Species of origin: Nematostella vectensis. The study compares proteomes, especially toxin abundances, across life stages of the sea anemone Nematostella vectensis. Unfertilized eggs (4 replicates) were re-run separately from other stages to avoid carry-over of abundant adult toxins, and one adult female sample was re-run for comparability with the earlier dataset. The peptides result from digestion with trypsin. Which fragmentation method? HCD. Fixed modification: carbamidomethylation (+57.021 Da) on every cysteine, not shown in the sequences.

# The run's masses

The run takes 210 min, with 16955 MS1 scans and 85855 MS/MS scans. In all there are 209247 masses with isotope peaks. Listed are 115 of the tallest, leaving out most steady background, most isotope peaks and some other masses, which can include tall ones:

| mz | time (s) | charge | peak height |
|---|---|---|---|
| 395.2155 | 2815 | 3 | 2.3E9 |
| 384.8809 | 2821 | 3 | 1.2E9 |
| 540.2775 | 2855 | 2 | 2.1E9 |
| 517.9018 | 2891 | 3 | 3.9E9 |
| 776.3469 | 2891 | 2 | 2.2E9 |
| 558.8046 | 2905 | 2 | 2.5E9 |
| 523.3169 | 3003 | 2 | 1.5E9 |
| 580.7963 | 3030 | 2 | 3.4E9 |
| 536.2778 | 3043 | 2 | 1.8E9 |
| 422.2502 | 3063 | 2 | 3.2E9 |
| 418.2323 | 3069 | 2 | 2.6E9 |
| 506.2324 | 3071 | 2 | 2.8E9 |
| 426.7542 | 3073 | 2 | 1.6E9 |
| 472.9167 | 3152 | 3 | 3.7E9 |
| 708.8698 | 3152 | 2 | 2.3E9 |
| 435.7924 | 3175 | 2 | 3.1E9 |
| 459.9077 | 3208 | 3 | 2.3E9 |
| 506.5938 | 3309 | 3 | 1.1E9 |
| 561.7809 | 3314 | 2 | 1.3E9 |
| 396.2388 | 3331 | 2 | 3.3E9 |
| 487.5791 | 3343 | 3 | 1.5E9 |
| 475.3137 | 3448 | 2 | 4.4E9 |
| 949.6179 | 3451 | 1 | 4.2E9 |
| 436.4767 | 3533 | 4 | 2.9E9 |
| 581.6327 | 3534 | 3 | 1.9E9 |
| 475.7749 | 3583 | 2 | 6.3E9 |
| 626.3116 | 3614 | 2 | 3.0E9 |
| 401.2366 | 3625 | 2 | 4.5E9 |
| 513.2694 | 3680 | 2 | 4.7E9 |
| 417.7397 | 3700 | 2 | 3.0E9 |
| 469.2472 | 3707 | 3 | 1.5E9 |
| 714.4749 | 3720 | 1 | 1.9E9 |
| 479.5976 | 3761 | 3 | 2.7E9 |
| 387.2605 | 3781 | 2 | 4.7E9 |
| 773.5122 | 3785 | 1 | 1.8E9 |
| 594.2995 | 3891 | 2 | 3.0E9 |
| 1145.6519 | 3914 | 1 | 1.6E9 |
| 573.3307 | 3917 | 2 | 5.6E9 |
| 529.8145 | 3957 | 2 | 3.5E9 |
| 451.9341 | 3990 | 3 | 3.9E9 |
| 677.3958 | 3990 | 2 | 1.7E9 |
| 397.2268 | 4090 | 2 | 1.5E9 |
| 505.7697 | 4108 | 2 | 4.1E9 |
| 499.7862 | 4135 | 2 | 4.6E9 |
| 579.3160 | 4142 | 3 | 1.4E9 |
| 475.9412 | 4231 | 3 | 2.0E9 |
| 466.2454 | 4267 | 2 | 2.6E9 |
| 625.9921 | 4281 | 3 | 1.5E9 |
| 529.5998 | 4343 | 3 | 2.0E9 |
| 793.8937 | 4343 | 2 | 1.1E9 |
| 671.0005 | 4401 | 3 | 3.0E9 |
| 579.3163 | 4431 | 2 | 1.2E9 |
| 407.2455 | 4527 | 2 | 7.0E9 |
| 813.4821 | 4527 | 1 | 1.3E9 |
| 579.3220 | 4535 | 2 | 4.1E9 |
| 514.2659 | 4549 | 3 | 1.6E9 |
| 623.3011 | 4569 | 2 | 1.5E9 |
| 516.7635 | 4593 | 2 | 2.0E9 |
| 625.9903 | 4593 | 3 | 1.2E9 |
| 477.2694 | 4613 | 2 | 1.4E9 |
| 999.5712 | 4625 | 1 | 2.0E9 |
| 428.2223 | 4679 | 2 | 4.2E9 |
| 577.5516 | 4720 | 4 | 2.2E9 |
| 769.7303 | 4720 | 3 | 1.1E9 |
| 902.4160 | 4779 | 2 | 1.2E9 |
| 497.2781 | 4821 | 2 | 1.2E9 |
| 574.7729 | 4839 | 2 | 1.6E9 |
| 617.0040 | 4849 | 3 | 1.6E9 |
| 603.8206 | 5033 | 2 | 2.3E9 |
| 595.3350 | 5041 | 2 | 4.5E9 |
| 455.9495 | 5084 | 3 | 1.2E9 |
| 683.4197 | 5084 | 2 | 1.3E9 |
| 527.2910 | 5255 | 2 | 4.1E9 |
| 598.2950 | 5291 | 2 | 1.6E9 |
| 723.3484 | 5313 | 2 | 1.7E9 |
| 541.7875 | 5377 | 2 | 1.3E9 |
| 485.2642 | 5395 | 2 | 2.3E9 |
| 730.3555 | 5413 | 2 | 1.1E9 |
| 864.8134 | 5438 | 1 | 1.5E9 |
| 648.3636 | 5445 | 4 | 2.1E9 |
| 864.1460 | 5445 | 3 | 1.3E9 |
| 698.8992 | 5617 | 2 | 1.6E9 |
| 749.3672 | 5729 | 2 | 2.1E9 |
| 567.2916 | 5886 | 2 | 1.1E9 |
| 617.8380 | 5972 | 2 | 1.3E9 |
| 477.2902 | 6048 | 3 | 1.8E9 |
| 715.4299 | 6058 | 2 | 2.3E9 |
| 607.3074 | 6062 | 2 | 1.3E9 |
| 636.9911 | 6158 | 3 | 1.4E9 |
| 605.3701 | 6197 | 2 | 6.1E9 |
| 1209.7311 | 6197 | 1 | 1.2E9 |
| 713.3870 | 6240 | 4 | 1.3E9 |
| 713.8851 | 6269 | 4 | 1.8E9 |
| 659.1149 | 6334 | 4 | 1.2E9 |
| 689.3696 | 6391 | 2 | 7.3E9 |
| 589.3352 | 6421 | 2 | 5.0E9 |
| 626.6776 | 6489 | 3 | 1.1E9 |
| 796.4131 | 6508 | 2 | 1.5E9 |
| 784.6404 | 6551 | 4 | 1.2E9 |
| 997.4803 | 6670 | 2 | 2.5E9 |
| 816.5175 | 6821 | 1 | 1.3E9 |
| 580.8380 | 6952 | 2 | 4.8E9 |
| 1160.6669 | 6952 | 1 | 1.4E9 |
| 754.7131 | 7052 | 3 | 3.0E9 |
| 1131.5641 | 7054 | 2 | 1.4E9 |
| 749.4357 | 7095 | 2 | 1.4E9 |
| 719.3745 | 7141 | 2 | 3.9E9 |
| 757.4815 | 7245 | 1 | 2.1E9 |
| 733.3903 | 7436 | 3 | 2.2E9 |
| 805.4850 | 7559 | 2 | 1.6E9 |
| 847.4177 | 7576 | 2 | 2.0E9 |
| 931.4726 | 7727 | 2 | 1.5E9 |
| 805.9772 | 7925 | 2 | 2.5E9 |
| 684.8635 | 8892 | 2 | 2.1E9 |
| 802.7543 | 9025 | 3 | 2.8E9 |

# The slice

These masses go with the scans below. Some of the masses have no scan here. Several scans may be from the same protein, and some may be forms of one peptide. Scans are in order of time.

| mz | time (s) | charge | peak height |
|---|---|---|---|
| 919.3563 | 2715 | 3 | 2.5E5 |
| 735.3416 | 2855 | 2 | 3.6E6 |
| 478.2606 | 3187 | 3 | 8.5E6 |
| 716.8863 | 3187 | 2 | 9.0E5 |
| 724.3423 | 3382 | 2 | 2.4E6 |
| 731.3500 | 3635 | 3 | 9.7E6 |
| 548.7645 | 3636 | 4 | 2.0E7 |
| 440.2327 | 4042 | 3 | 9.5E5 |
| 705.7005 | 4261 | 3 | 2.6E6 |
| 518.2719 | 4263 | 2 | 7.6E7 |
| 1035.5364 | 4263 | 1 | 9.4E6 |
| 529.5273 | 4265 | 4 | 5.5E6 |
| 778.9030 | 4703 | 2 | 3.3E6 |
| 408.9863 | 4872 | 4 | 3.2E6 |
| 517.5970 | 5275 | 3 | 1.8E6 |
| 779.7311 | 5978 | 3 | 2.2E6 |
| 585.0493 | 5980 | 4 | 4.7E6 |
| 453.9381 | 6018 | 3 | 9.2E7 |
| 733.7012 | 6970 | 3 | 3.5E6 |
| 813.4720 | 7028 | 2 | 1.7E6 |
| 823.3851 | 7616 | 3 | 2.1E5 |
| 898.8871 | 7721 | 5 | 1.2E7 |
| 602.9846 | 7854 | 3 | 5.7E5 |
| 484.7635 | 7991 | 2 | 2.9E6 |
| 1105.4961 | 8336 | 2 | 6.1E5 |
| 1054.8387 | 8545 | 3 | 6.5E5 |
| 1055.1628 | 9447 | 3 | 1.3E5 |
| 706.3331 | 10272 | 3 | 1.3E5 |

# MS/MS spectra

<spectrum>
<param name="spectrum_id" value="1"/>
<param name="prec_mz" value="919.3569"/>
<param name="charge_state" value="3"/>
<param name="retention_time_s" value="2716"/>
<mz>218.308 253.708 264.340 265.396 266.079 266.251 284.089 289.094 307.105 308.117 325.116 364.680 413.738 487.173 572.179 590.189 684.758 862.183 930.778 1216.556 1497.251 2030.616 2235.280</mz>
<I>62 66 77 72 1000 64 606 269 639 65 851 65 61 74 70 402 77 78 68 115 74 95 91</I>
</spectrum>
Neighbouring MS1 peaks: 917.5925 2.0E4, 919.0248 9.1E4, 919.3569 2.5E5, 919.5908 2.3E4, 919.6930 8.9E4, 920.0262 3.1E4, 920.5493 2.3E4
Ion assignments: -
What it could be: no reliable match

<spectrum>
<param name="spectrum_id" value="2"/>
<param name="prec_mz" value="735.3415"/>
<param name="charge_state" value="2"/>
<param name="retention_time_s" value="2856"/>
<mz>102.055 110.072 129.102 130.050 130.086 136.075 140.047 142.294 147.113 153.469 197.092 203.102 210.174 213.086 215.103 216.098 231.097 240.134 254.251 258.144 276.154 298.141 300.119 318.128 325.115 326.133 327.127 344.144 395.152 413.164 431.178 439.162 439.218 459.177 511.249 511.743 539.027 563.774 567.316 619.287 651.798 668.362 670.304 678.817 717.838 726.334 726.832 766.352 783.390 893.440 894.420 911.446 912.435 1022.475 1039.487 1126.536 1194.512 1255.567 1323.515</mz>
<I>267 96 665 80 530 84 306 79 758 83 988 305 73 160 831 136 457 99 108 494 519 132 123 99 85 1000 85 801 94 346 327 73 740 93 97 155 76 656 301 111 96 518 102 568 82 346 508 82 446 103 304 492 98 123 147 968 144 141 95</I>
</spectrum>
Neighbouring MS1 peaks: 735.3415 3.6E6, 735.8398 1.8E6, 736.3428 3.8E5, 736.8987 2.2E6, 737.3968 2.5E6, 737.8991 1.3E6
Ion assignments: 147.113 = y1 +K; 276.154 = y2 +E; 439.218 = y3 +Y; 567.316 = y4 +K; 668.362 = y5 +T; 783.390 = y6 +D; 911.446 = y7 +Q; 1039.487 = y8 +Q; 1126.536 = y9 +S; 563.774 = y9^2; 1255.567 = y10 +E; 678.817 = y11^2 +T; 215.103 = b2 +(+42.01)-AT; 344.144 = b3 +E; 431.178 = b4 +S; 1194.512 = b10; 129.102 = y1-18; 130.086 = y1-17; 258.144 = y2-18; 766.352 = y6-17; 893.440 = y7-18; 894.420 = y7-17; 1022.475 = y8-17; 511.249 = y8-18^2; 511.743 = y8-17^2; 619.287 = y10-18^2; 670.304 = y11-17^2; 197.092 = b2-18; 326.133 = b3-18; 413.164 = b4-18; 726.334 = prec-18^2; 726.832 = prec-17^2; 203.102 = int TE-28; 213.086 = int TE-18; 216.098 = int SQ; 231.097 = int TE; 300.119 = int TES-18; 318.128 = int TES; 102.055 = immonium E; 136.075 = immonium Y
What it could be:
#1 (+42.01)-ATESQQDTKYEK [0.99]

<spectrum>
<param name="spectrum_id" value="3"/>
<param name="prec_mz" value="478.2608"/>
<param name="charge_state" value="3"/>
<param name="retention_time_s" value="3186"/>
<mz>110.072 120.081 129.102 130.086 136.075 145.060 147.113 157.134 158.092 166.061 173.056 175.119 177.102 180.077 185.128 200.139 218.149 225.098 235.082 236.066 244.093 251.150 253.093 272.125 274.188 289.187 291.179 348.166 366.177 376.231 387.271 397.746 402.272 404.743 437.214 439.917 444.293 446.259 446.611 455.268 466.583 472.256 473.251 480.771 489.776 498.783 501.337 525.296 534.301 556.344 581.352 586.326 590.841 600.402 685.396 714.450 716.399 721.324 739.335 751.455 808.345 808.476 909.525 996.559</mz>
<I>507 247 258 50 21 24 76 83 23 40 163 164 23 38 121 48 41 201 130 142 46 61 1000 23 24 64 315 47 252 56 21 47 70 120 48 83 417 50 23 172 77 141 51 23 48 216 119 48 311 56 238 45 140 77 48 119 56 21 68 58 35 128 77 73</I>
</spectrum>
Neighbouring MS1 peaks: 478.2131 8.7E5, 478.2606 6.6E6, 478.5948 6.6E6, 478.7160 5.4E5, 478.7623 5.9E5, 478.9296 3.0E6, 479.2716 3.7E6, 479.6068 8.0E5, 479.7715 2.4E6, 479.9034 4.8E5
Ion assignments: 175.119 = y1 +R; 274.188 = y2 +V; 387.271 = y3 +L; 444.293 = y4 +G; 581.352 = y5 +H; 291.179 = y5^2; 751.455 = y7 +GL; 376.231 = y7^2; 808.476 = y8 +G; 404.743 = y8^2; 909.525 = y9 +T; 455.268 = y9^2; 996.559 = y10 +S; 498.783 = y10^2; 534.301 = y11^2 +A; 590.841 = y12^2 +L; 439.917 = y13^3 +H; 253.093 = b2 +DH; 366.177 = b3 +L; 437.214 = b4 +A; 739.335 = b8; 158.092 = y1-17; 446.259 = y9-18^2; 489.776 = y10-18^2; 525.296 = y11-18^2; 235.082 = b2-18; 348.166 = b3-18; 721.324 = b8-18; 225.098 = a2; 472.256 = prec-18^3; 157.134 = int LA-28; 185.128 = int LA; 251.150 = int HL; 110.072 = immonium H
What it could be:
#1 DHLASTGGLHGLVR [0.99]

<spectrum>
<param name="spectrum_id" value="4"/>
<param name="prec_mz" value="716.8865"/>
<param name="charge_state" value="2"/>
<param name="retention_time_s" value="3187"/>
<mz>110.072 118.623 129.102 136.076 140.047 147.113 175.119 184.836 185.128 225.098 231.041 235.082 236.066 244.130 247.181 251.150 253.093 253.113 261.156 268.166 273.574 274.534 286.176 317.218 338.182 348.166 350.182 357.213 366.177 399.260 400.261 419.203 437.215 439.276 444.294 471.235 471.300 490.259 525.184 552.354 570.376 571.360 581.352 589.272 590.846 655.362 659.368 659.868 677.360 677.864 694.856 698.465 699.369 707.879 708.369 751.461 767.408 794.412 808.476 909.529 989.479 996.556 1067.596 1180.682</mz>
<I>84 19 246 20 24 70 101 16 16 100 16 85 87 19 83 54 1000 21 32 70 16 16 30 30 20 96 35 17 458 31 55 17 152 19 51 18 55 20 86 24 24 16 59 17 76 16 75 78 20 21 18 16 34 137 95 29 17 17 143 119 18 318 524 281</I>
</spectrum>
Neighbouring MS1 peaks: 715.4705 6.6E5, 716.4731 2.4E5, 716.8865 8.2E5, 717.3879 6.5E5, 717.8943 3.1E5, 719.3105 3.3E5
The same neutral mass as scan 3, at another charge and at about the same time. Shared peaks include scan 3's y1, y4, y5, y7, y8, y9, y10 and y12^2.
Ion assignments: 175.119 = y1 +R; 444.294 = y4 +GLV; 581.352 = y5 +H; 751.461 = y7 +GL; 808.476 = y8 +G; 909.529 = y9 +T; 996.556 = y10 +S; 1067.596 = y11 +A; 1180.682 = y12 +L; 590.846 = y12^2; 659.368 = y13^2 +H; 253.093 = b2 +DH; 366.177 = b3 +L; 437.215 = b4 +A; 989.479 = b10; 235.082 = b2-18; 348.166 = b3-18; 419.203 = b4-18; 225.098 = a2; 338.182 = a3; 707.879 = prec-18^2; 708.369 = prec-17^2; 185.128 = int LA; 251.150 = int HL; 110.072 = immonium H; 659.868 = y13^2 13C
What it could be:
#1 DHLASTGGLHGLVR [0.99]

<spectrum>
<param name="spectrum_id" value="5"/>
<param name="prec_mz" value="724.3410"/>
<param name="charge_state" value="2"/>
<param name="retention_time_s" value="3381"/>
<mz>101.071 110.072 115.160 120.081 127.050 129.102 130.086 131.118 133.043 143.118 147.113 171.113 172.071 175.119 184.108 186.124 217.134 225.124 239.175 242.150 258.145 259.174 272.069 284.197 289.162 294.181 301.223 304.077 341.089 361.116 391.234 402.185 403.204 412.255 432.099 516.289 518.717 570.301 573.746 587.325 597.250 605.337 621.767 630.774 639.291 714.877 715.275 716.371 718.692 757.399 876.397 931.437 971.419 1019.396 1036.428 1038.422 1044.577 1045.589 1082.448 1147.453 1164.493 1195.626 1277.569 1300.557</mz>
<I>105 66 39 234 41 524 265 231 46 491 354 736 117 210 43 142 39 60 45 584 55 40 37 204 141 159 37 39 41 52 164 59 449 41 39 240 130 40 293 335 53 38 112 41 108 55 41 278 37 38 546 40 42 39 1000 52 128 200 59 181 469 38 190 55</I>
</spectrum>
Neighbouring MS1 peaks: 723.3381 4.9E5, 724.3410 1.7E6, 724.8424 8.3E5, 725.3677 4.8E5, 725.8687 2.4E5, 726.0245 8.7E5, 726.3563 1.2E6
Ion assignments: 175.119 = y1 +R; 289.162 = y2 +N; 403.204 = y3 +N; 516.289 = y4 +L; 587.325 = y5 +A; 716.371 = y6 +E; 876.397 = y7 +C; 1036.428 = y8 +C; 518.717 = y8^2; 1164.493 = y9 +Q; 1277.569 = y10 +L; 639.291 = y10^2; 171.113 = b2 +AV; 284.197 = b3 +L; 412.255 = b4 +Q; 570.301 = y5-17; 1019.396 = y8-17; 1147.453 = y9-17; 573.746 = y9-18^2; 630.774 = y10-17^2; 143.118 = a2; 242.150 = int LQ; 361.116 = int CEA; 101.071 = immonium Q; 133.043 = immonium C(cam)
What it could be:
#1 AVLQCCEALNNR [0.99]

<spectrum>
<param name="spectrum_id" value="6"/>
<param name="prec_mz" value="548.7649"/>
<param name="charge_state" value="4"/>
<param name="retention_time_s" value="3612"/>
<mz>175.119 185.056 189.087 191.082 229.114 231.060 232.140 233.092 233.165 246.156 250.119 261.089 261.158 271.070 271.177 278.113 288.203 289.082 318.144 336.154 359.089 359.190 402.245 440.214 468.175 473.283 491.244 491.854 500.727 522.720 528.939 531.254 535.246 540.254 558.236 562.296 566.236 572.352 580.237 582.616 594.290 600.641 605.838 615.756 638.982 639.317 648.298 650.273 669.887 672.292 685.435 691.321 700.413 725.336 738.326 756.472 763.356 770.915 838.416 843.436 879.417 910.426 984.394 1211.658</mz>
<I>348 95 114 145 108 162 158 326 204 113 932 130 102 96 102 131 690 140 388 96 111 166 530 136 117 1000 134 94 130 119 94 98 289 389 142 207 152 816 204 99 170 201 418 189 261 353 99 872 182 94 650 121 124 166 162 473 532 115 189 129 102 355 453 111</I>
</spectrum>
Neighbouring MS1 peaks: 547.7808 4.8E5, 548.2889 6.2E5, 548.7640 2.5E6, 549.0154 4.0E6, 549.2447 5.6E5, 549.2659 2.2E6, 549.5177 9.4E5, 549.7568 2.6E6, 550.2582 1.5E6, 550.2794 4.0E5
Ion assignments: 175.119 = y1 +R; 246.156 = y2 +A; 402.245 = y4 +GV; 473.283 = y5 +A; 572.352 = y6 +V; 685.435 = y7 +L; 756.472 = y8 +A; 605.838 = y12^2; 669.887 = y13^2 +K; 770.915 = y15^2 +SD; 562.296 = y17^3 +GS; 600.641 = y18^3 +D; 638.982 = y19^3 +D; 278.113 = b2 +NY; 261.089 = b2-17; 250.119 = a2; 231.060 = int DD; 318.144 = int PYG; 639.317 = y19^3 13C
What it could be:
#1 NYDDGSSDKPYGHALVAGVAR [0.99]

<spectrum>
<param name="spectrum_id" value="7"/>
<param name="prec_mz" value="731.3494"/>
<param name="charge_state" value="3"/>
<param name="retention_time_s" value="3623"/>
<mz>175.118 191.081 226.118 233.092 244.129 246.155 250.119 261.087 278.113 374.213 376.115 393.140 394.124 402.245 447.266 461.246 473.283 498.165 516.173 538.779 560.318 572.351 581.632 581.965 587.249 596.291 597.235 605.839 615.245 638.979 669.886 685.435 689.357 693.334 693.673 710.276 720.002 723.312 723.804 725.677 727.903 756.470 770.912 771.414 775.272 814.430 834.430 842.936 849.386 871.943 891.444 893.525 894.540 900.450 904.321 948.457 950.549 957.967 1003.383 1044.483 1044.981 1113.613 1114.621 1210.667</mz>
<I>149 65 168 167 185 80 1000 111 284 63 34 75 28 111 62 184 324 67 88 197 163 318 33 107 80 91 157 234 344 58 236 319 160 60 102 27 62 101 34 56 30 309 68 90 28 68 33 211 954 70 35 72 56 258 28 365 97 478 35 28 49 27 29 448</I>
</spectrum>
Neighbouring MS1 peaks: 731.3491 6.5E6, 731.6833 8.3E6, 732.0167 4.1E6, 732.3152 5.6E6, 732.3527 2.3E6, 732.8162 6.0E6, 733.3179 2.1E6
Same neutral mass as scan 6, at another charge and at about the same time. Recurring here: that scan's y5, y6, y7, y8, y12^2, y13^2, y15^2 and y19^3.
Ion assignments: 175.118 = y1 +R; 246.155 = y2 +A; 402.245 = y4 +GV; 473.283 = y5 +A; 572.351 = y6 +V; 685.435 = y7 +L; 756.470 = y8 +A; 893.525 = y9 +H; 447.266 = y9^2; 950.549 = y10 +G; 1113.613 = y11 +Y; 1210.667 = y12 +P; 605.839 = y12^2; 669.886 = y13^2 +K; 770.912 = y15^2 +SD; 814.430 = y16^2 +S; 842.936 = y17^2 +G; 900.450 = y18^2 +D; 957.967 = y19^2 +D; 638.979 = y19^3; 693.334 = y20^3 +Y; 278.113 = b2 +NY; 393.140 = b3 +D; 834.430 = y17-17^2; 891.444 = y18-18^2; 261.087 = b2-17; 376.115 = b3-17; 710.276 = b13-17^2; 250.119 = a2; 725.677 = prec-17^3; 244.129 = int DK; 394.124 = int YDD; 693.673 = y20^3 13C; 771.414 = y15^2 13C; 1114.621 = y11 13C
What it could be:
#1 NYDDGSSDKPYGHALVAGVAR [0.99]

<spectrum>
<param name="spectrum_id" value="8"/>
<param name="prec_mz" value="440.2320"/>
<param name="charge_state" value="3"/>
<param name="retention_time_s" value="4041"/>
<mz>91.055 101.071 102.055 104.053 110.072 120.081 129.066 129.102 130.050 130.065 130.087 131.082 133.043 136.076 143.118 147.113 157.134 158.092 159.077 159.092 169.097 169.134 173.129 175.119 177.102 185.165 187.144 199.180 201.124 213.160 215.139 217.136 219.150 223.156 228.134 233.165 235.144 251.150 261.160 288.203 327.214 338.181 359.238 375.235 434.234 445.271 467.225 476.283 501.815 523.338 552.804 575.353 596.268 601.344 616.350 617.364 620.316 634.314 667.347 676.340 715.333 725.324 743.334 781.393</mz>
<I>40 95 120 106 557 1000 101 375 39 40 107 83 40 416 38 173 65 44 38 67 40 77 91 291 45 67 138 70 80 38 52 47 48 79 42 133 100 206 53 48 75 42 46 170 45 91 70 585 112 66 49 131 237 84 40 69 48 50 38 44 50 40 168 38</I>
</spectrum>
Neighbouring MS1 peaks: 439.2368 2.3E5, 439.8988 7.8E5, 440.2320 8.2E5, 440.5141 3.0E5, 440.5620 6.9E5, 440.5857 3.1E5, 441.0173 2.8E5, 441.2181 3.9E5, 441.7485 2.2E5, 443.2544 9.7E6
Ion assignments: 175.119 = y1 +R; 288.203 = y2 +I; 375.235 = y3 +S; 476.283 = y4 +T; 575.353 = y5 +V; 251.150 = b2 +HL; 338.181 = b3 +S; 467.225 = b4 +E; 596.268 = b5 +E; 743.334 = b6 +F; 158.092 = y1-17; 725.324 = b6-18; 223.156 = a2; 173.129 = int LS-28; 201.124 = int LS; 102.055 = immonium E; 110.072 = immonium H; 120.081 = immonium F
What it could be:
#1 HLSEEFVTSIR via the M+1 peak [0.99]

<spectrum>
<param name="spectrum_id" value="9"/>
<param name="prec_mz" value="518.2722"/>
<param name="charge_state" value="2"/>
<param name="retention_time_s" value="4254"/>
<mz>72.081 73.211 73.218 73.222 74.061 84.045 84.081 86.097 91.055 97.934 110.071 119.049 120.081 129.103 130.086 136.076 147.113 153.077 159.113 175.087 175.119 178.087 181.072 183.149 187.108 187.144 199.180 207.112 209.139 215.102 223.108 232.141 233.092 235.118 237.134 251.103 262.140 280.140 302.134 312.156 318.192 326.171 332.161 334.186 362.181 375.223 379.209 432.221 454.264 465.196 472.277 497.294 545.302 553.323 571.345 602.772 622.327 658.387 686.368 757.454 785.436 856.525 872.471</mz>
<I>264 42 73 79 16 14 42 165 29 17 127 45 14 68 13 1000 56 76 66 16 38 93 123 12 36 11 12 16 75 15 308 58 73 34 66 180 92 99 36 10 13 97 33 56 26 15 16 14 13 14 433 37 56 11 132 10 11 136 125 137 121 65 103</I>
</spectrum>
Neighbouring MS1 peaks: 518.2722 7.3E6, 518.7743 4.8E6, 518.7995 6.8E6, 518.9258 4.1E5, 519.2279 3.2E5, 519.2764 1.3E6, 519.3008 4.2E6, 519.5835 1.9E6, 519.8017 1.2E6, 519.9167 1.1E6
Ion assignments: 147.113 = y1 +K; 262.140 = y2 +D; 375.223 = y3 +L; 472.277 = y4 +P; 571.345 = y5 +V; 686.368 = y6 +D; 785.436 = y7 +V; 872.471 = y8 +S; 251.103 = b2 +YS; 465.196 = b4 +VD; 129.103 = y1-18; 130.086 = y1-17; 454.264 = y4-18; 233.092 = b2-18; 332.161 = b3-18; 223.108 = a2; 159.113 = int SV-28; 187.108 = int SV; 215.102 = int VD; 302.134 = int SVD; 312.156 = int DVP; 326.171 = int PLD; 72.081 = immonium V; 84.081 = immonium K-17; 86.097 = immonium L/I; 136.076 = immonium Y
What it could be:
#1 YSVDVPLDK [0.99]

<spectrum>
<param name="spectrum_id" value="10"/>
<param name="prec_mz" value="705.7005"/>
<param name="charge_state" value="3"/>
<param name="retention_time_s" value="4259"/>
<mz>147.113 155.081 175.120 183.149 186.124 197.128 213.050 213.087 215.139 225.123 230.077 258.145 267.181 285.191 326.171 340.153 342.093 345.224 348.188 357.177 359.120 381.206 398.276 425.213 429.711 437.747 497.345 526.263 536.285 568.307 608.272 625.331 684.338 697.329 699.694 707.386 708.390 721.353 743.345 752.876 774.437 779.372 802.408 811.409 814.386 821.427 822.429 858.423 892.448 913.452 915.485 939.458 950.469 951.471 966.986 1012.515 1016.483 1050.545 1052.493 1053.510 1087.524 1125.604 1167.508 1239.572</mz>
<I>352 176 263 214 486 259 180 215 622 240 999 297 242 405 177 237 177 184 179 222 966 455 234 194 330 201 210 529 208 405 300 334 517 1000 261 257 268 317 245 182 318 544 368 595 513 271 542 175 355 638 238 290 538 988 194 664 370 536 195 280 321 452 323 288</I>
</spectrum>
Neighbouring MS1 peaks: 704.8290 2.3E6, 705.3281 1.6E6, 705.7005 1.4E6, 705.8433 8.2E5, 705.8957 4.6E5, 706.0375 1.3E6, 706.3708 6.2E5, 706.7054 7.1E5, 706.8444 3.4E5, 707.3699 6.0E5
Ion assignments: 147.113 = y1 +K; 348.188 = y4 +GSG; 608.272 = y6 +ME; 721.353 = y7 +I; 429.711 = y8^2 +H; 1016.483 = y10 +GT; 1087.524 = y11 +A; 186.124 = b2 +KG; 915.485 = b8; 892.448 = y17-17^2; 699.694 = prec-18^3
What it could be:
#1 KGEKDPLFLAGTHIMEGSGK [0.90]

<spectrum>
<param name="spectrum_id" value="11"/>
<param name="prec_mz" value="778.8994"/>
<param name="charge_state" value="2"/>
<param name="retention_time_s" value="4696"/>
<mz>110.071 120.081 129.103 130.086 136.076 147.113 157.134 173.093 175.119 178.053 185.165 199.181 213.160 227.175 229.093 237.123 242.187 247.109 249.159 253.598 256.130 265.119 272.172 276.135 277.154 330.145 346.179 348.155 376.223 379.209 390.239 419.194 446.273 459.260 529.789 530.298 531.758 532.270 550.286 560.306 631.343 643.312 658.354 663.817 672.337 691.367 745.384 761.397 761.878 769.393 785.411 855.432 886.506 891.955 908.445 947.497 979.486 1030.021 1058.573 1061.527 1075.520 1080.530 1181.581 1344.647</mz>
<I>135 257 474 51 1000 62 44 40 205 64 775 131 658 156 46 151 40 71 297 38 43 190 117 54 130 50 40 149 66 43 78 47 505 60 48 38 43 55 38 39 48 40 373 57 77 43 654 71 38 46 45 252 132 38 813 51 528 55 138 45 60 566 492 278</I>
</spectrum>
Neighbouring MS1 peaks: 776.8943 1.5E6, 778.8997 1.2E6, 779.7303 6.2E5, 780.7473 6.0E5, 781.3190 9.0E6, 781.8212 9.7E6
Ion assignments: 175.119 = y1 +R; 446.273 = y4 +GTL; 658.354 = y6 +PD; 745.384 = y7 +S; 908.445 = y8 +Y; 979.486 = y9 +A; 1080.530 = y10 +T; 1181.581 = y11 +T; 1344.647 = y12 +Y; 213.160 = b2 +LV; 376.223 = b3 +Y; 663.817 = y12-18^2; 459.260 = b4-18; 560.306 = b5-18; 631.343 = b6-18; 185.165 = a2; 173.093 = int TA; 237.123 = int YT-28; 247.109 = int YT-18; 265.119 = int YT; 330.145 = int YSP-18; 348.155 = int YSP; 419.194 = int AYSP; 136.076 = immonium Y
What it could be:
#1 LVYTTAYSPDGTLR [0.99]

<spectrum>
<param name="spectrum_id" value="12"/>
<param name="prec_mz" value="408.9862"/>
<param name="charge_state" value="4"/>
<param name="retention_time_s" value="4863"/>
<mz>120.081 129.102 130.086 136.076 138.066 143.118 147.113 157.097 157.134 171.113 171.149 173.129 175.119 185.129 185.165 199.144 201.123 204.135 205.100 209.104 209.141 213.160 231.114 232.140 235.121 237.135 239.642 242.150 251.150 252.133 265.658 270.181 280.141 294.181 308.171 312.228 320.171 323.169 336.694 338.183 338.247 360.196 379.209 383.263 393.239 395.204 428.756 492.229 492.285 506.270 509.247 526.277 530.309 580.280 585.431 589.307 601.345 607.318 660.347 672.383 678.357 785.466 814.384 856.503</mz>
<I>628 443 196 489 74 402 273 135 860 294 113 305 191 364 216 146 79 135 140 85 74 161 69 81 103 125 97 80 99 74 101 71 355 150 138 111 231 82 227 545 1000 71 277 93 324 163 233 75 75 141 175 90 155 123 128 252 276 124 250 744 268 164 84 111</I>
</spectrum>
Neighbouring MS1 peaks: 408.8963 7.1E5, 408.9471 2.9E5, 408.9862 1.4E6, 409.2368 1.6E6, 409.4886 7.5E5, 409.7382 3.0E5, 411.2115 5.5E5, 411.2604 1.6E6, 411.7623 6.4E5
Ion assignments: 147.113 = y1 +K; 294.181 = y2 +F; 530.309 = y4 +HV; 265.658 = y4^2; 601.345 = y5 +A; 672.383 = y6 +A; 336.694 = y6^2; 785.466 = y7 +L; 393.239 = y7^2; 856.503 = y8 +A; 428.756 = y8^2; 201.123 = b2 +SL; 338.183 = b3 +H; 506.270 = b5 +PA; 607.318 = b6 +T; 678.357 = b7 +A; 129.102 = y1-18; 130.086 = y1-17; 320.171 = b3-18; 589.307 = b6-18; 660.347 = b7-18; 173.129 = a2; 143.118 = int AV-28; 157.134 = int AL-28; 171.113 = int AV; 185.129 = int AL; 209.104 = int AH; 209.141 = int HV-28; 235.121 = int HP; 237.135 = int HV; 242.150 = int AVA; 251.150 = int LH; 280.141 = int AAH; 308.171 = int AHV; 379.209 = int AAHV; 120.081 = immonium F
What it could be:
#1 SLHPATAVALAAHVFK [0.99]

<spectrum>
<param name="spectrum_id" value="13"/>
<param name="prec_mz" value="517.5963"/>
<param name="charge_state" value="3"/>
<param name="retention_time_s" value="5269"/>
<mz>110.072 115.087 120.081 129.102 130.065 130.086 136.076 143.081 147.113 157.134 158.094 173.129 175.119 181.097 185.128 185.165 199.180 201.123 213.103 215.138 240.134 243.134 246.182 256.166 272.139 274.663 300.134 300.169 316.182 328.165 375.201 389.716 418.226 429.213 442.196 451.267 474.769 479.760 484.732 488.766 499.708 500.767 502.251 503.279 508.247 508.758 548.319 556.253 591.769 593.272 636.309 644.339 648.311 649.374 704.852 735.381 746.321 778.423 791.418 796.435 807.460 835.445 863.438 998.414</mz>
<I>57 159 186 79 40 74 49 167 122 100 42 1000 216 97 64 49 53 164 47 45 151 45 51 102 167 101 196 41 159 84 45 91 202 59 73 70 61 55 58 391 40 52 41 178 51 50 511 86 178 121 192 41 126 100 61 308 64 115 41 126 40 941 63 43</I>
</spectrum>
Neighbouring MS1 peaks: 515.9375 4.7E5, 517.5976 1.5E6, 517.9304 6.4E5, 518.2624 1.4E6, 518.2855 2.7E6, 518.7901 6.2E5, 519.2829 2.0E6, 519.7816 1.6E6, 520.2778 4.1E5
Ion assignments: 175.119 = y1 +R; 746.321 = y6; 442.196 = y7^2 +H; 998.414 = y8 +D; 499.708 = y8^2; 556.253 = y9^2 +I; 591.769 = y10^2 +A; 648.311 = y11^2 +L; 704.852 = y12^2 +L; 143.081 = b1 +(+43.01)-V; 256.166 = b2 +L; 158.094 = y1-17; 115.087 = a1; 110.072 = immonium H
What it could be:
#1 (+43.01)-VLLAIDHSEHSMR [0.85]
#2 something unlisted [0.15]

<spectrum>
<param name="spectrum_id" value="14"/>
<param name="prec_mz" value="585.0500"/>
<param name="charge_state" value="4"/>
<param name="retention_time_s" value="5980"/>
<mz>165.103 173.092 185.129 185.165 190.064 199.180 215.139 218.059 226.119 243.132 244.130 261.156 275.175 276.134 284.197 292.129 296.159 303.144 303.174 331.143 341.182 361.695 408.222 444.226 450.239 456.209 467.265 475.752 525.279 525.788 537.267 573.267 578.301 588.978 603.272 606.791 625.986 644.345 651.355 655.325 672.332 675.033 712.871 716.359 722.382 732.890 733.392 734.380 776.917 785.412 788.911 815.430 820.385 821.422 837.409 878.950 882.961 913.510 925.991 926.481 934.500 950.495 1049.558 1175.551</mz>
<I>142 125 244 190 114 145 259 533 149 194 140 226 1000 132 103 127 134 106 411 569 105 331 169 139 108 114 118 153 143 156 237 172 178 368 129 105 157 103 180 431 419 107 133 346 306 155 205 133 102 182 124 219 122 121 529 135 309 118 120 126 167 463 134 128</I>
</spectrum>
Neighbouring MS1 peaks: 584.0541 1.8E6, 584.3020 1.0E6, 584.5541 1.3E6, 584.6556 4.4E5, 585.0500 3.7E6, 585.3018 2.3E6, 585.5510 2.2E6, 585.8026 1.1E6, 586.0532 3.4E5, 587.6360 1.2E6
Ion assignments: 261.156 = y2 +NK; 408.222 = y3 +F; 537.267 = y4 +E; 722.382 = y6 +GK; 361.695 = y6^2; 837.409 = y7 +D; 950.495 = y8 +L; 475.752 = y8^2; 1049.558 = y9 +V; 525.279 = y9^2; 712.871 = y12^2 +DFL; 776.917 = y13^2 +K; 882.961 = y15^2 +PD; 588.978 = y15^3; 218.059 = b2 +CG; 331.143 = b3 +I; 444.226 = b4 +L; 573.267 = b5 +E; 1175.551 = b10; 244.130 = y2-17; 820.385 = y7-17; 190.064 = a2; 303.144 = a3; 215.139 = int LE-28; 243.132 = int LE; 284.197 = int GIL; 341.182 = int PDK; 456.209 = int PDKD; 716.359 = int PDKDFL
What it could be:
#1 CGILEPDKDFLVLDGKEFNK [0.99]

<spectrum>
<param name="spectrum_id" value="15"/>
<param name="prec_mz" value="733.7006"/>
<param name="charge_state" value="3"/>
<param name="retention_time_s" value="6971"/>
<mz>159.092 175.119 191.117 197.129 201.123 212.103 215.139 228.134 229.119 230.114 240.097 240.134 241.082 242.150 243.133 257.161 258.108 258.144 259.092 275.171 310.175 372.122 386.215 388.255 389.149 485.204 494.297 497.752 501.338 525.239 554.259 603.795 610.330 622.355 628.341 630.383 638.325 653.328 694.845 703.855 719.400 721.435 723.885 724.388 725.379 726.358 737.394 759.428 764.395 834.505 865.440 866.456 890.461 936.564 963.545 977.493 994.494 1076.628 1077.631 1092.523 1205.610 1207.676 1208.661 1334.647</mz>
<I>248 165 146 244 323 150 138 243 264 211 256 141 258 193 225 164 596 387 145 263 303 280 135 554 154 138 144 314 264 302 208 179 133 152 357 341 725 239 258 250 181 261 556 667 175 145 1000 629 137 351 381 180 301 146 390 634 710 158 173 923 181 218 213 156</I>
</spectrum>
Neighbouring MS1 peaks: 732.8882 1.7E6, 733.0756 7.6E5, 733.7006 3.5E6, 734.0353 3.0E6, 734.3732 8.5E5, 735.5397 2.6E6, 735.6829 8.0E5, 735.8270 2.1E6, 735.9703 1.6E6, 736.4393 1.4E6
Ion assignments: 275.171 = y2 +QK; 388.255 = y3 +L; 501.338 = y4 +I; 630.383 = y5 +E; 759.428 = y6 +E; 890.461 = y7 +M; 977.493 = y8 +S; 1092.523 = y9 +D; 1205.610 = y10 +L; 1334.647 = y11 +E; 525.239 = b5; 638.325 = b6 +L; 737.394 = b7 +V; 994.494 = b9 +QE; 497.752 = b9^2; 257.161 = y2-18; 258.144 = y2-17; 610.330 = a6; 201.123 = int LD-28; 215.139 = int EL-28; 228.134 = int VQ; 229.119 = int LD; 241.082 = int EE-18; 242.150 = int QL; 243.133 = int EL; 259.092 = int EE
What it could be:
#1 ATSHQLVQELDSMEEILQK [0.99]
Probable second peptide in the scan: QEMLEIVQAIYK, charge 2, m/z 732.89; its peaks: 258.108 = b2; 310.175 = y2; 389.149 = b3; 494.297 = y4; 622.355 = y5; 834.505 = y7; 963.545 = y8; 1076.628 = y9; 1207.676 = y10

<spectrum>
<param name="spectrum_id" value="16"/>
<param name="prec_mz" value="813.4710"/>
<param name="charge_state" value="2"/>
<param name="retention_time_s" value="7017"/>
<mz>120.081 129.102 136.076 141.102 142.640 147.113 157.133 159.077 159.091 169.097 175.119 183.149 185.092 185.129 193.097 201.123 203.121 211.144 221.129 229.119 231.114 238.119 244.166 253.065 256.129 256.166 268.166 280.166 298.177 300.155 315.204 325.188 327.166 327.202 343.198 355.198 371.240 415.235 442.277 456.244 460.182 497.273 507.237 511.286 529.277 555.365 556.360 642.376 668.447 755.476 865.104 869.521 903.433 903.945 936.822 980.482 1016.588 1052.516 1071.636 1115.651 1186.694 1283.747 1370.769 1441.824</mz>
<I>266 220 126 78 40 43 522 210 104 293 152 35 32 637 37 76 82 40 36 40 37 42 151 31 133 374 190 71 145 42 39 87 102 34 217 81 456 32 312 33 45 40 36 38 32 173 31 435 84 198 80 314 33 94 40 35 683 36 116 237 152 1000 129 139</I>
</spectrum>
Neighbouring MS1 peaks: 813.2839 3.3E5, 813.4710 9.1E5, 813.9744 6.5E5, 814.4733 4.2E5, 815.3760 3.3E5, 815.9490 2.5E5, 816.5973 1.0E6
Ion assignments: 175.119 = y1 +R; 371.240 = y3 +PV; 442.277 = y4 +A; 555.365 = y5 +L; 668.447 = y6 +L; 755.476 = y7 +S; 869.521 = y8 +N; 1016.588 = y9 +F; 1115.651 = y10 +V; 1186.694 = y11 +A; 1283.747 = y12 +P; 642.376 = y12^2; 1370.769 = y13 +S; 1441.824 = y14 +A; 185.129 = b2 +AI; 256.166 = b3 +A; 343.198 = b4 +S; 511.286 = b6 +PA; 325.188 = b4-18; 157.133 = a2; 315.204 = a4; 141.102 = int PA-28; 159.077 = int AS; 169.097 = int PA; 185.092 = int SP; 201.123 = int SL; 238.119 = int ASP-18; 256.129 = int ASP; 268.166 = int PAV; 327.166 = int ASPA; 355.198 = int SPAV; 415.235 = int PAVF; 529.277 = int PAVFN; 120.081 = immonium F
What it could be:
#1 AIASPAVFNSLLAPVR [0.99]

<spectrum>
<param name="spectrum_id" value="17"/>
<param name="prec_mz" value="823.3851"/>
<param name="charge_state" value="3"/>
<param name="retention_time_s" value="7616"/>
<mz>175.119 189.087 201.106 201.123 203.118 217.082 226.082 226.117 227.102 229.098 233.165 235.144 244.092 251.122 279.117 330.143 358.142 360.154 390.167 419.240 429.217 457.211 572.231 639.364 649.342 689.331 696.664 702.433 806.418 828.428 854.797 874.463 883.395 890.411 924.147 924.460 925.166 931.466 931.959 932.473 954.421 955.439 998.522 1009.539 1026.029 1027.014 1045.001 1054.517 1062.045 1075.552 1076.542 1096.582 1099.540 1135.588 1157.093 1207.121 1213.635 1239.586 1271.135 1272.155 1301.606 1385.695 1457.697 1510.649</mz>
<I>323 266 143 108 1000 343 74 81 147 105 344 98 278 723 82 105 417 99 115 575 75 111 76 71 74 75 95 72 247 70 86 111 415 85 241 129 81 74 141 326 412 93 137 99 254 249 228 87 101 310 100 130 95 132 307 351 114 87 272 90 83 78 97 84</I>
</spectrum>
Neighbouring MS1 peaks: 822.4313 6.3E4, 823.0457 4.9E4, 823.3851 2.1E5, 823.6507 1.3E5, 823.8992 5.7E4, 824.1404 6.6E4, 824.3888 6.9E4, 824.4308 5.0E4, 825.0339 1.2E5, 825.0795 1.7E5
Ion assignments: 175.119 = y1 +R; 1009.539 = y8; 1239.586 = y10 +DD; 1457.697 = y12 +AF; 217.082 = b2 +SE; 189.087 = a2
What it could be:
#1 SEYPEYIQAFDDELESFKTR via the M+1 peak [0.60]
#2 SEYPEYIQ(+0.98)AFDDELESFKTR [0.05]
#3 something unlisted [0.35]

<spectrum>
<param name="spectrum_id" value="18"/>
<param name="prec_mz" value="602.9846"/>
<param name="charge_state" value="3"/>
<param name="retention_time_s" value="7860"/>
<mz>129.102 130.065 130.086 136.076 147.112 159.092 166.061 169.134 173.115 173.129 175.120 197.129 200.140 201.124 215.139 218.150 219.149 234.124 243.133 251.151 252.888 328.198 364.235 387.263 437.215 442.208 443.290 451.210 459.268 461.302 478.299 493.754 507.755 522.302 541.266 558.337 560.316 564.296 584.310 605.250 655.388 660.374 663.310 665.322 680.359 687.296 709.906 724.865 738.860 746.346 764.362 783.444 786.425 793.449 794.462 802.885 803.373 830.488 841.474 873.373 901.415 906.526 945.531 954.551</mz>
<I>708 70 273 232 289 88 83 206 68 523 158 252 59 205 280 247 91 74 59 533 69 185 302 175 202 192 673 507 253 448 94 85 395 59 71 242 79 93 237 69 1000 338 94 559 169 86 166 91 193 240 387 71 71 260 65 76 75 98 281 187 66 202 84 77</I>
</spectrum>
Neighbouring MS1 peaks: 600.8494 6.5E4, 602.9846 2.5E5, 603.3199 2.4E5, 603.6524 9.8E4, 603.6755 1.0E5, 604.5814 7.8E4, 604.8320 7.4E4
Ion assignments: 147.112 = y1 +K; 218.150 = y2 +A; 478.299 = y4 +FL; 680.359 = y6 +SD; 793.449 = y7 +I; 906.526 = y8 +L; 522.302 = y9^2 +H; 663.310 = b5; 764.362 = b6 +T; 901.415 = b7 +H; 451.210 = b7^2; 507.755 = b8^2 +L; 564.296 = b9^2 +I; 665.322 = b11^2 +SD; 738.860 = b12^2 +F; 129.102 = y1-18; 130.086 = y1-17; 200.140 = y2-18; 201.124 = y2-17; 746.346 = b6-18; 442.208 = b7-18^2; 364.235 = int HLI; 136.076 = immonium Y
What it could be:
#1 DRDYLTHLISDFLAK [0.99]

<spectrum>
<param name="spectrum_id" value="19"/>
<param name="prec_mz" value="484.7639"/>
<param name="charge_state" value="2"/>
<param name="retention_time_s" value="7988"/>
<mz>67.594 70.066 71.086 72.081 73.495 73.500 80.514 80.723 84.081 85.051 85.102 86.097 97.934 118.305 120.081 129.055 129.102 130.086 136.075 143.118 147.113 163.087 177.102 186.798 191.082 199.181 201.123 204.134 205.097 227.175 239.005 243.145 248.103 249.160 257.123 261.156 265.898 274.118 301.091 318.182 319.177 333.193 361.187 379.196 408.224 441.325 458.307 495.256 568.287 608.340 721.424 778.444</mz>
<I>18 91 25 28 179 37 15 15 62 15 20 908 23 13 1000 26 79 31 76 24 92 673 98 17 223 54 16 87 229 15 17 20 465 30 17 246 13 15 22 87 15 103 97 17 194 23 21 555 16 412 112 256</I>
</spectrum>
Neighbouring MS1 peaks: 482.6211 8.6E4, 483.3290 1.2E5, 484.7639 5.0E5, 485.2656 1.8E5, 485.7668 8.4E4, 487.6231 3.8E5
Ion assignments: -
What it could be: unidentified

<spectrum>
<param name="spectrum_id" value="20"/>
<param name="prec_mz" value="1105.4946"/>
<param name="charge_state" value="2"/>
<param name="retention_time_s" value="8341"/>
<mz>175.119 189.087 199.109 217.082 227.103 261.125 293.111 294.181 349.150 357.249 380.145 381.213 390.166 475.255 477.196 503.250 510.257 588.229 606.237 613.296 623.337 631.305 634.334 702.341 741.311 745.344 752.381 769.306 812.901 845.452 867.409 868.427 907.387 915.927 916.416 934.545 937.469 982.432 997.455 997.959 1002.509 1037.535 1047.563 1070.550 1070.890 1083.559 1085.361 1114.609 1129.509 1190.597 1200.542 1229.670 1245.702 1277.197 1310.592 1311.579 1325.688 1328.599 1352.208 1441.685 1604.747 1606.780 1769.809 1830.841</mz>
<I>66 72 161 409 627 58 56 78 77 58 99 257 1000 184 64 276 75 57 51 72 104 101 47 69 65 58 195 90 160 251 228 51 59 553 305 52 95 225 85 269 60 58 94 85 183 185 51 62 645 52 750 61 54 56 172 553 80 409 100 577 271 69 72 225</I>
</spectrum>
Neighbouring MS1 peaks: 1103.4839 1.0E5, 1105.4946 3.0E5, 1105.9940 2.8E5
Ion assignments: 294.181 = y2 +FK; 381.213 = y3 +S; 510.257 = y4 +E; 623.337 = y5 +L; 752.381 = y6 +E; 867.409 = y7 +D; 982.432 = y8 +D; 1129.509 = y9 +F; 1200.542 = y10 +A; 1328.599 = y11 +Q; 1441.685 = y12 +I; 1604.747 = y13 +Y; 1830.841 = y15 +PE; 915.927 = y15^2; 997.455 = y16^2 +Y; 217.082 = b2 +SE; 380.145 = b3 +Y; 477.196 = b4 +P; 606.237 = b5 +E; 769.306 = b6 +Y; 1310.592 = y11-18; 1311.579 = y11-17; 588.229 = b5-18; 189.087 = a2; 741.311 = a6; 199.109 = int PE-28; 227.103 = int PE; 261.125 = int YP; 293.111 = int EY; 390.166 = int EYP; 503.250 = int PEYI; 631.305 = int PEYIQ; 702.341 = int PEYIQA
What it could be:
#1 SEYPEYIQAFDDELESFK [0.99]

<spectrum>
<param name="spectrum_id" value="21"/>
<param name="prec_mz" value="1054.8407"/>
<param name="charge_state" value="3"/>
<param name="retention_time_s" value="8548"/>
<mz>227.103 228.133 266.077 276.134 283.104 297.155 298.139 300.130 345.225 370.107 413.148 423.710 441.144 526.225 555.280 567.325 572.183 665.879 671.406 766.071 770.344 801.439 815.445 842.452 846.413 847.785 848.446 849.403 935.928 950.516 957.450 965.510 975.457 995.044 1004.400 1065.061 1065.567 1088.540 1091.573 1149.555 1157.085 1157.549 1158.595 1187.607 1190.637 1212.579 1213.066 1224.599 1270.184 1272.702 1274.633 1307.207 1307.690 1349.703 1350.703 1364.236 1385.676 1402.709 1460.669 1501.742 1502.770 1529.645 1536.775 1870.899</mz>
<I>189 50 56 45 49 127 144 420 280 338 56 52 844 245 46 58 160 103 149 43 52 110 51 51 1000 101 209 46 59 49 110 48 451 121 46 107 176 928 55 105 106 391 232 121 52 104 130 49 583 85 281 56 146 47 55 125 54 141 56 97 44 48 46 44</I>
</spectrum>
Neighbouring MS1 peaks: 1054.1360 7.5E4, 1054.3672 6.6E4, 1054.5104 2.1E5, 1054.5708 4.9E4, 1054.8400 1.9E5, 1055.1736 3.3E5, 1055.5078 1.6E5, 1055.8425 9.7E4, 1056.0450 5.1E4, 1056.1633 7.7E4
Ion assignments: 345.225 = y3 +GLR; 846.413 = y8; 423.710 = y8^2; 975.457 = y9 +E; 1088.540 = y10 +I; 1187.607 = y11 +V; 1274.633 = y12 +S; 1402.709 = y13 +Q; 300.130 = b3 +NGQ; 526.225 = b5 +PE; 770.344 = b7 +PF; 957.450 = y9-18; 1385.676 = y13-17; 283.104 = b3-17; 227.103 = int PE; 228.133 = int VQ
What it could be:
#1 NGQPEPFSSQDCLSLVQSVIEPMASDGLR via the M+1 peak [0.90]

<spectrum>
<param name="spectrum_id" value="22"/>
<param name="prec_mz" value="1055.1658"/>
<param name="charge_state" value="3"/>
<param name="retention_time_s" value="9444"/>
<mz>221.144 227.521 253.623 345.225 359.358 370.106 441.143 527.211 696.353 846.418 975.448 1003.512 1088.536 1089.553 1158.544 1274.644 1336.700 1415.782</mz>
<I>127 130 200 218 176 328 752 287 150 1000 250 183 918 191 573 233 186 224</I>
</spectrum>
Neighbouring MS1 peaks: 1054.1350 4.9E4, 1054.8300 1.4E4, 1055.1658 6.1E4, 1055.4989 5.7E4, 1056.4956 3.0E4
Ion assignments: 345.225 = y3 +GLR; 846.418 = y8; 975.448 = y9 +E; 1088.536 = y10 +I; 1274.644 = y12 +SV; 527.211 = b5
What it could be:
#1 N(+0.98)GQPEPFSSQDCLSLVQSVIEPMASDGLR via the M+1 peak [0.50]
#2 something unlisted [0.50]

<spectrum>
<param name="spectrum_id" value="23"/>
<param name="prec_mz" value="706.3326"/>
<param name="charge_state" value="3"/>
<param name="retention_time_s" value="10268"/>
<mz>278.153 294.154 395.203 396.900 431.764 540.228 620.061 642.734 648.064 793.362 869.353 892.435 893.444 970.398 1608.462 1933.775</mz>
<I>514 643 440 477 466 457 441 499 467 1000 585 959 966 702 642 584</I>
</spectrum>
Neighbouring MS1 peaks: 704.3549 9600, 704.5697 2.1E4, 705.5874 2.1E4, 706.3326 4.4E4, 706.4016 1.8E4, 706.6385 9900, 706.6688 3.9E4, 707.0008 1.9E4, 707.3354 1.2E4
Ion assignments: 278.153 = y2 +MK; 540.228 = y4 +MM; 869.353 = y7 +AEE; 970.398 = y8 +T; 294.154 = b2 +(+43.01)-IH; 395.203 = b3 +T; 793.362 = b6 +PWD; 892.435 = b7 +V; 893.444 = b7 13C
What it could be:
#1 (+43.01)-IHTPWDVLAATAEEMMMK [0.40]
#2 something unlisted [0.60]

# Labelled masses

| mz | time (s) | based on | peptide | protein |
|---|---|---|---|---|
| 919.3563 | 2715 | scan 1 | unknown | - |
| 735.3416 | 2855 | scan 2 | (+42.01)-ATESQQDTKYEK | UspA domain-containing protein (A7RFF6) |
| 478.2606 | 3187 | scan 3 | DHLASTGGLHGLVR | Cation-transporting P-type ATPase N-terminal domain-containing protein (A7S3I0) |
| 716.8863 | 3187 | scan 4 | DHLASTGGLHGLVR | Cation-transporting P-type ATPase N-terminal domain-containing protein (A7S3I0) |
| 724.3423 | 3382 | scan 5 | AVLQCCEALNNR | FAD-binding PCMH-type domain-containing protein (A7RU77) |
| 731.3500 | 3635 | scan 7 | NYDDGSSDKPYGHALVAGVAR | 60S ribosomal protein L27 (A7S072) |
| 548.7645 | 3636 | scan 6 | NYDDGSSDKPYGHALVAGVAR | 60S ribosomal protein L27 (A7S072) |
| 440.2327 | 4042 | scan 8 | HLSEEFVTSIR via the M+1 peak | Anoctamin (A7RKU9) |
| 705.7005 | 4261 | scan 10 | KGEKDPLFLAGTHIMEGSGK | Cation-transporting P-type ATPase N-terminal domain-containing protein (A7S3I0) |
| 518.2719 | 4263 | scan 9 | YSVDVPLDK | 60S ribosomal protein L27 (A7S072) |
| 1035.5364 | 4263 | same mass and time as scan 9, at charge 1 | YSVDVPLDK | 60S ribosomal protein L27 (A7S072) |
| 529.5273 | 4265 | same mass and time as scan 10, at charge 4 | KGEKDPLFLAGTHIMEGSGK | Cation-transporting P-type ATPase N-terminal domain-containing protein (A7S3I0) |
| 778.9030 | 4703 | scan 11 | LVYTTAYSPDGTLR | Anoctamin (A7RKU9) |
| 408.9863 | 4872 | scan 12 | SLHPATAVALAAHVFK | FAD-binding PCMH-type domain-containing protein (A7RU77) |
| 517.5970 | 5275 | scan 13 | (+43.01)-VLLAIDHSEHSMR | UspA domain-containing protein (A7RFF6) |
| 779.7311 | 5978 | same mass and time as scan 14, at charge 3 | CGILEPDKDFLVLDGKEFNK | Cation-transporting P-type ATPase N-terminal domain-containing protein (A7S3I0) |
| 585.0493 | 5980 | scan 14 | CGILEPDKDFLVLDGKEFNK | Cation-transporting P-type ATPase N-terminal domain-containing protein (A7S3I0) |
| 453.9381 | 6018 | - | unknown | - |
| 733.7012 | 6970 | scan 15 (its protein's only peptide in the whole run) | ATSHQLVQELDSMEEILQK | Cyclin-D1-binding protein 1 homolog (A7RRG2) (rests on one peptide) |
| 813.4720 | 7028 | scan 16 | AIASPAVFNSLLAPVR | Cation-transporting P-type ATPase N-terminal domain-containing protein (A7S3I0) |
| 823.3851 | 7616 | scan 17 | SEYPEYIQAFDDELESFKTR via the M+1 peak (uncertain) | Hsp90 chaperone protein kinase-targeting subunit (A7S970), if the peptide is right |
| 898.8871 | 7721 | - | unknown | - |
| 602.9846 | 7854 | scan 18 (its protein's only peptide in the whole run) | DRDYLTHLISDFLAK | TBC1 domain family member 8B (A7REP1) (rests on one peptide) |
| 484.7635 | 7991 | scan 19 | unknown | - |
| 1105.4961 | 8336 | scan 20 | SEYPEYIQAFDDELESFK | Hsp90 chaperone protein kinase-targeting subunit (A7S970) |
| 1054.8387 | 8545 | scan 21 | NGQPEPFSSQDCLSLVQSVIEPMASDGLR via the M+1 peak | Cation-transporting P-type ATPase N-terminal domain-containing protein (A7S3I0) |
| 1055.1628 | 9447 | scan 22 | N(+0.98)GQPEPFSSQDCLSLVQSVIEPMASDGLR via the M+1 peak (uncertain) | Cation-transporting P-type ATPase N-terminal domain-containing protein (A7S3I0), if the peptide is right |
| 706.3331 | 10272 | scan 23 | (+43.01)-IHTPWDVLAATAEEMMMK (only a guess) | Anoctamin (A7RKU9), if the peptide is right |

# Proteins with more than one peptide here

- Scans 2 and 13: 2 peptides of UspA domain-containing protein (NEMVEDRAFT_v1g237843, A7RFF6). These scans cover residues 2-13 and 16-28 of its 160 residues.
- Scans 3, 4, 10, 14, 16 and 21: 5 peptides of Cation-transporting P-type ATPase N-terminal domain-containing protein (NEMVEDRAFT_v1g166011, A7S3I0). These scans cover residues 48-61, 240-259, 587-615, 696-715 and 1100-1115 of its 1124 residues. Scan 22 may belong here too.
- Scans 5 and 12: 2 peptides of FAD-binding PCMH-type domain-containing protein (NEMVEDRAFT_v1g50036, A7RU77). These scans cover residues 730-745 and 994-1005 of its 1192 residues.
- Scans 6, 7 and 9: 2 peptides of 60S ribosomal protein L27 (NEMVEDRAFT_v1g234712, A7S072). These scans cover residues 28-48 and 85-93 of its 136 residues.
- Scans 8 and 11: 2 peptides of Anoctamin (NEMVEDRAFT_v1g30680, A7RKU9). These scans cover residues 88-98 and 688-701 of its 808 residues. Scan 23 may belong here too.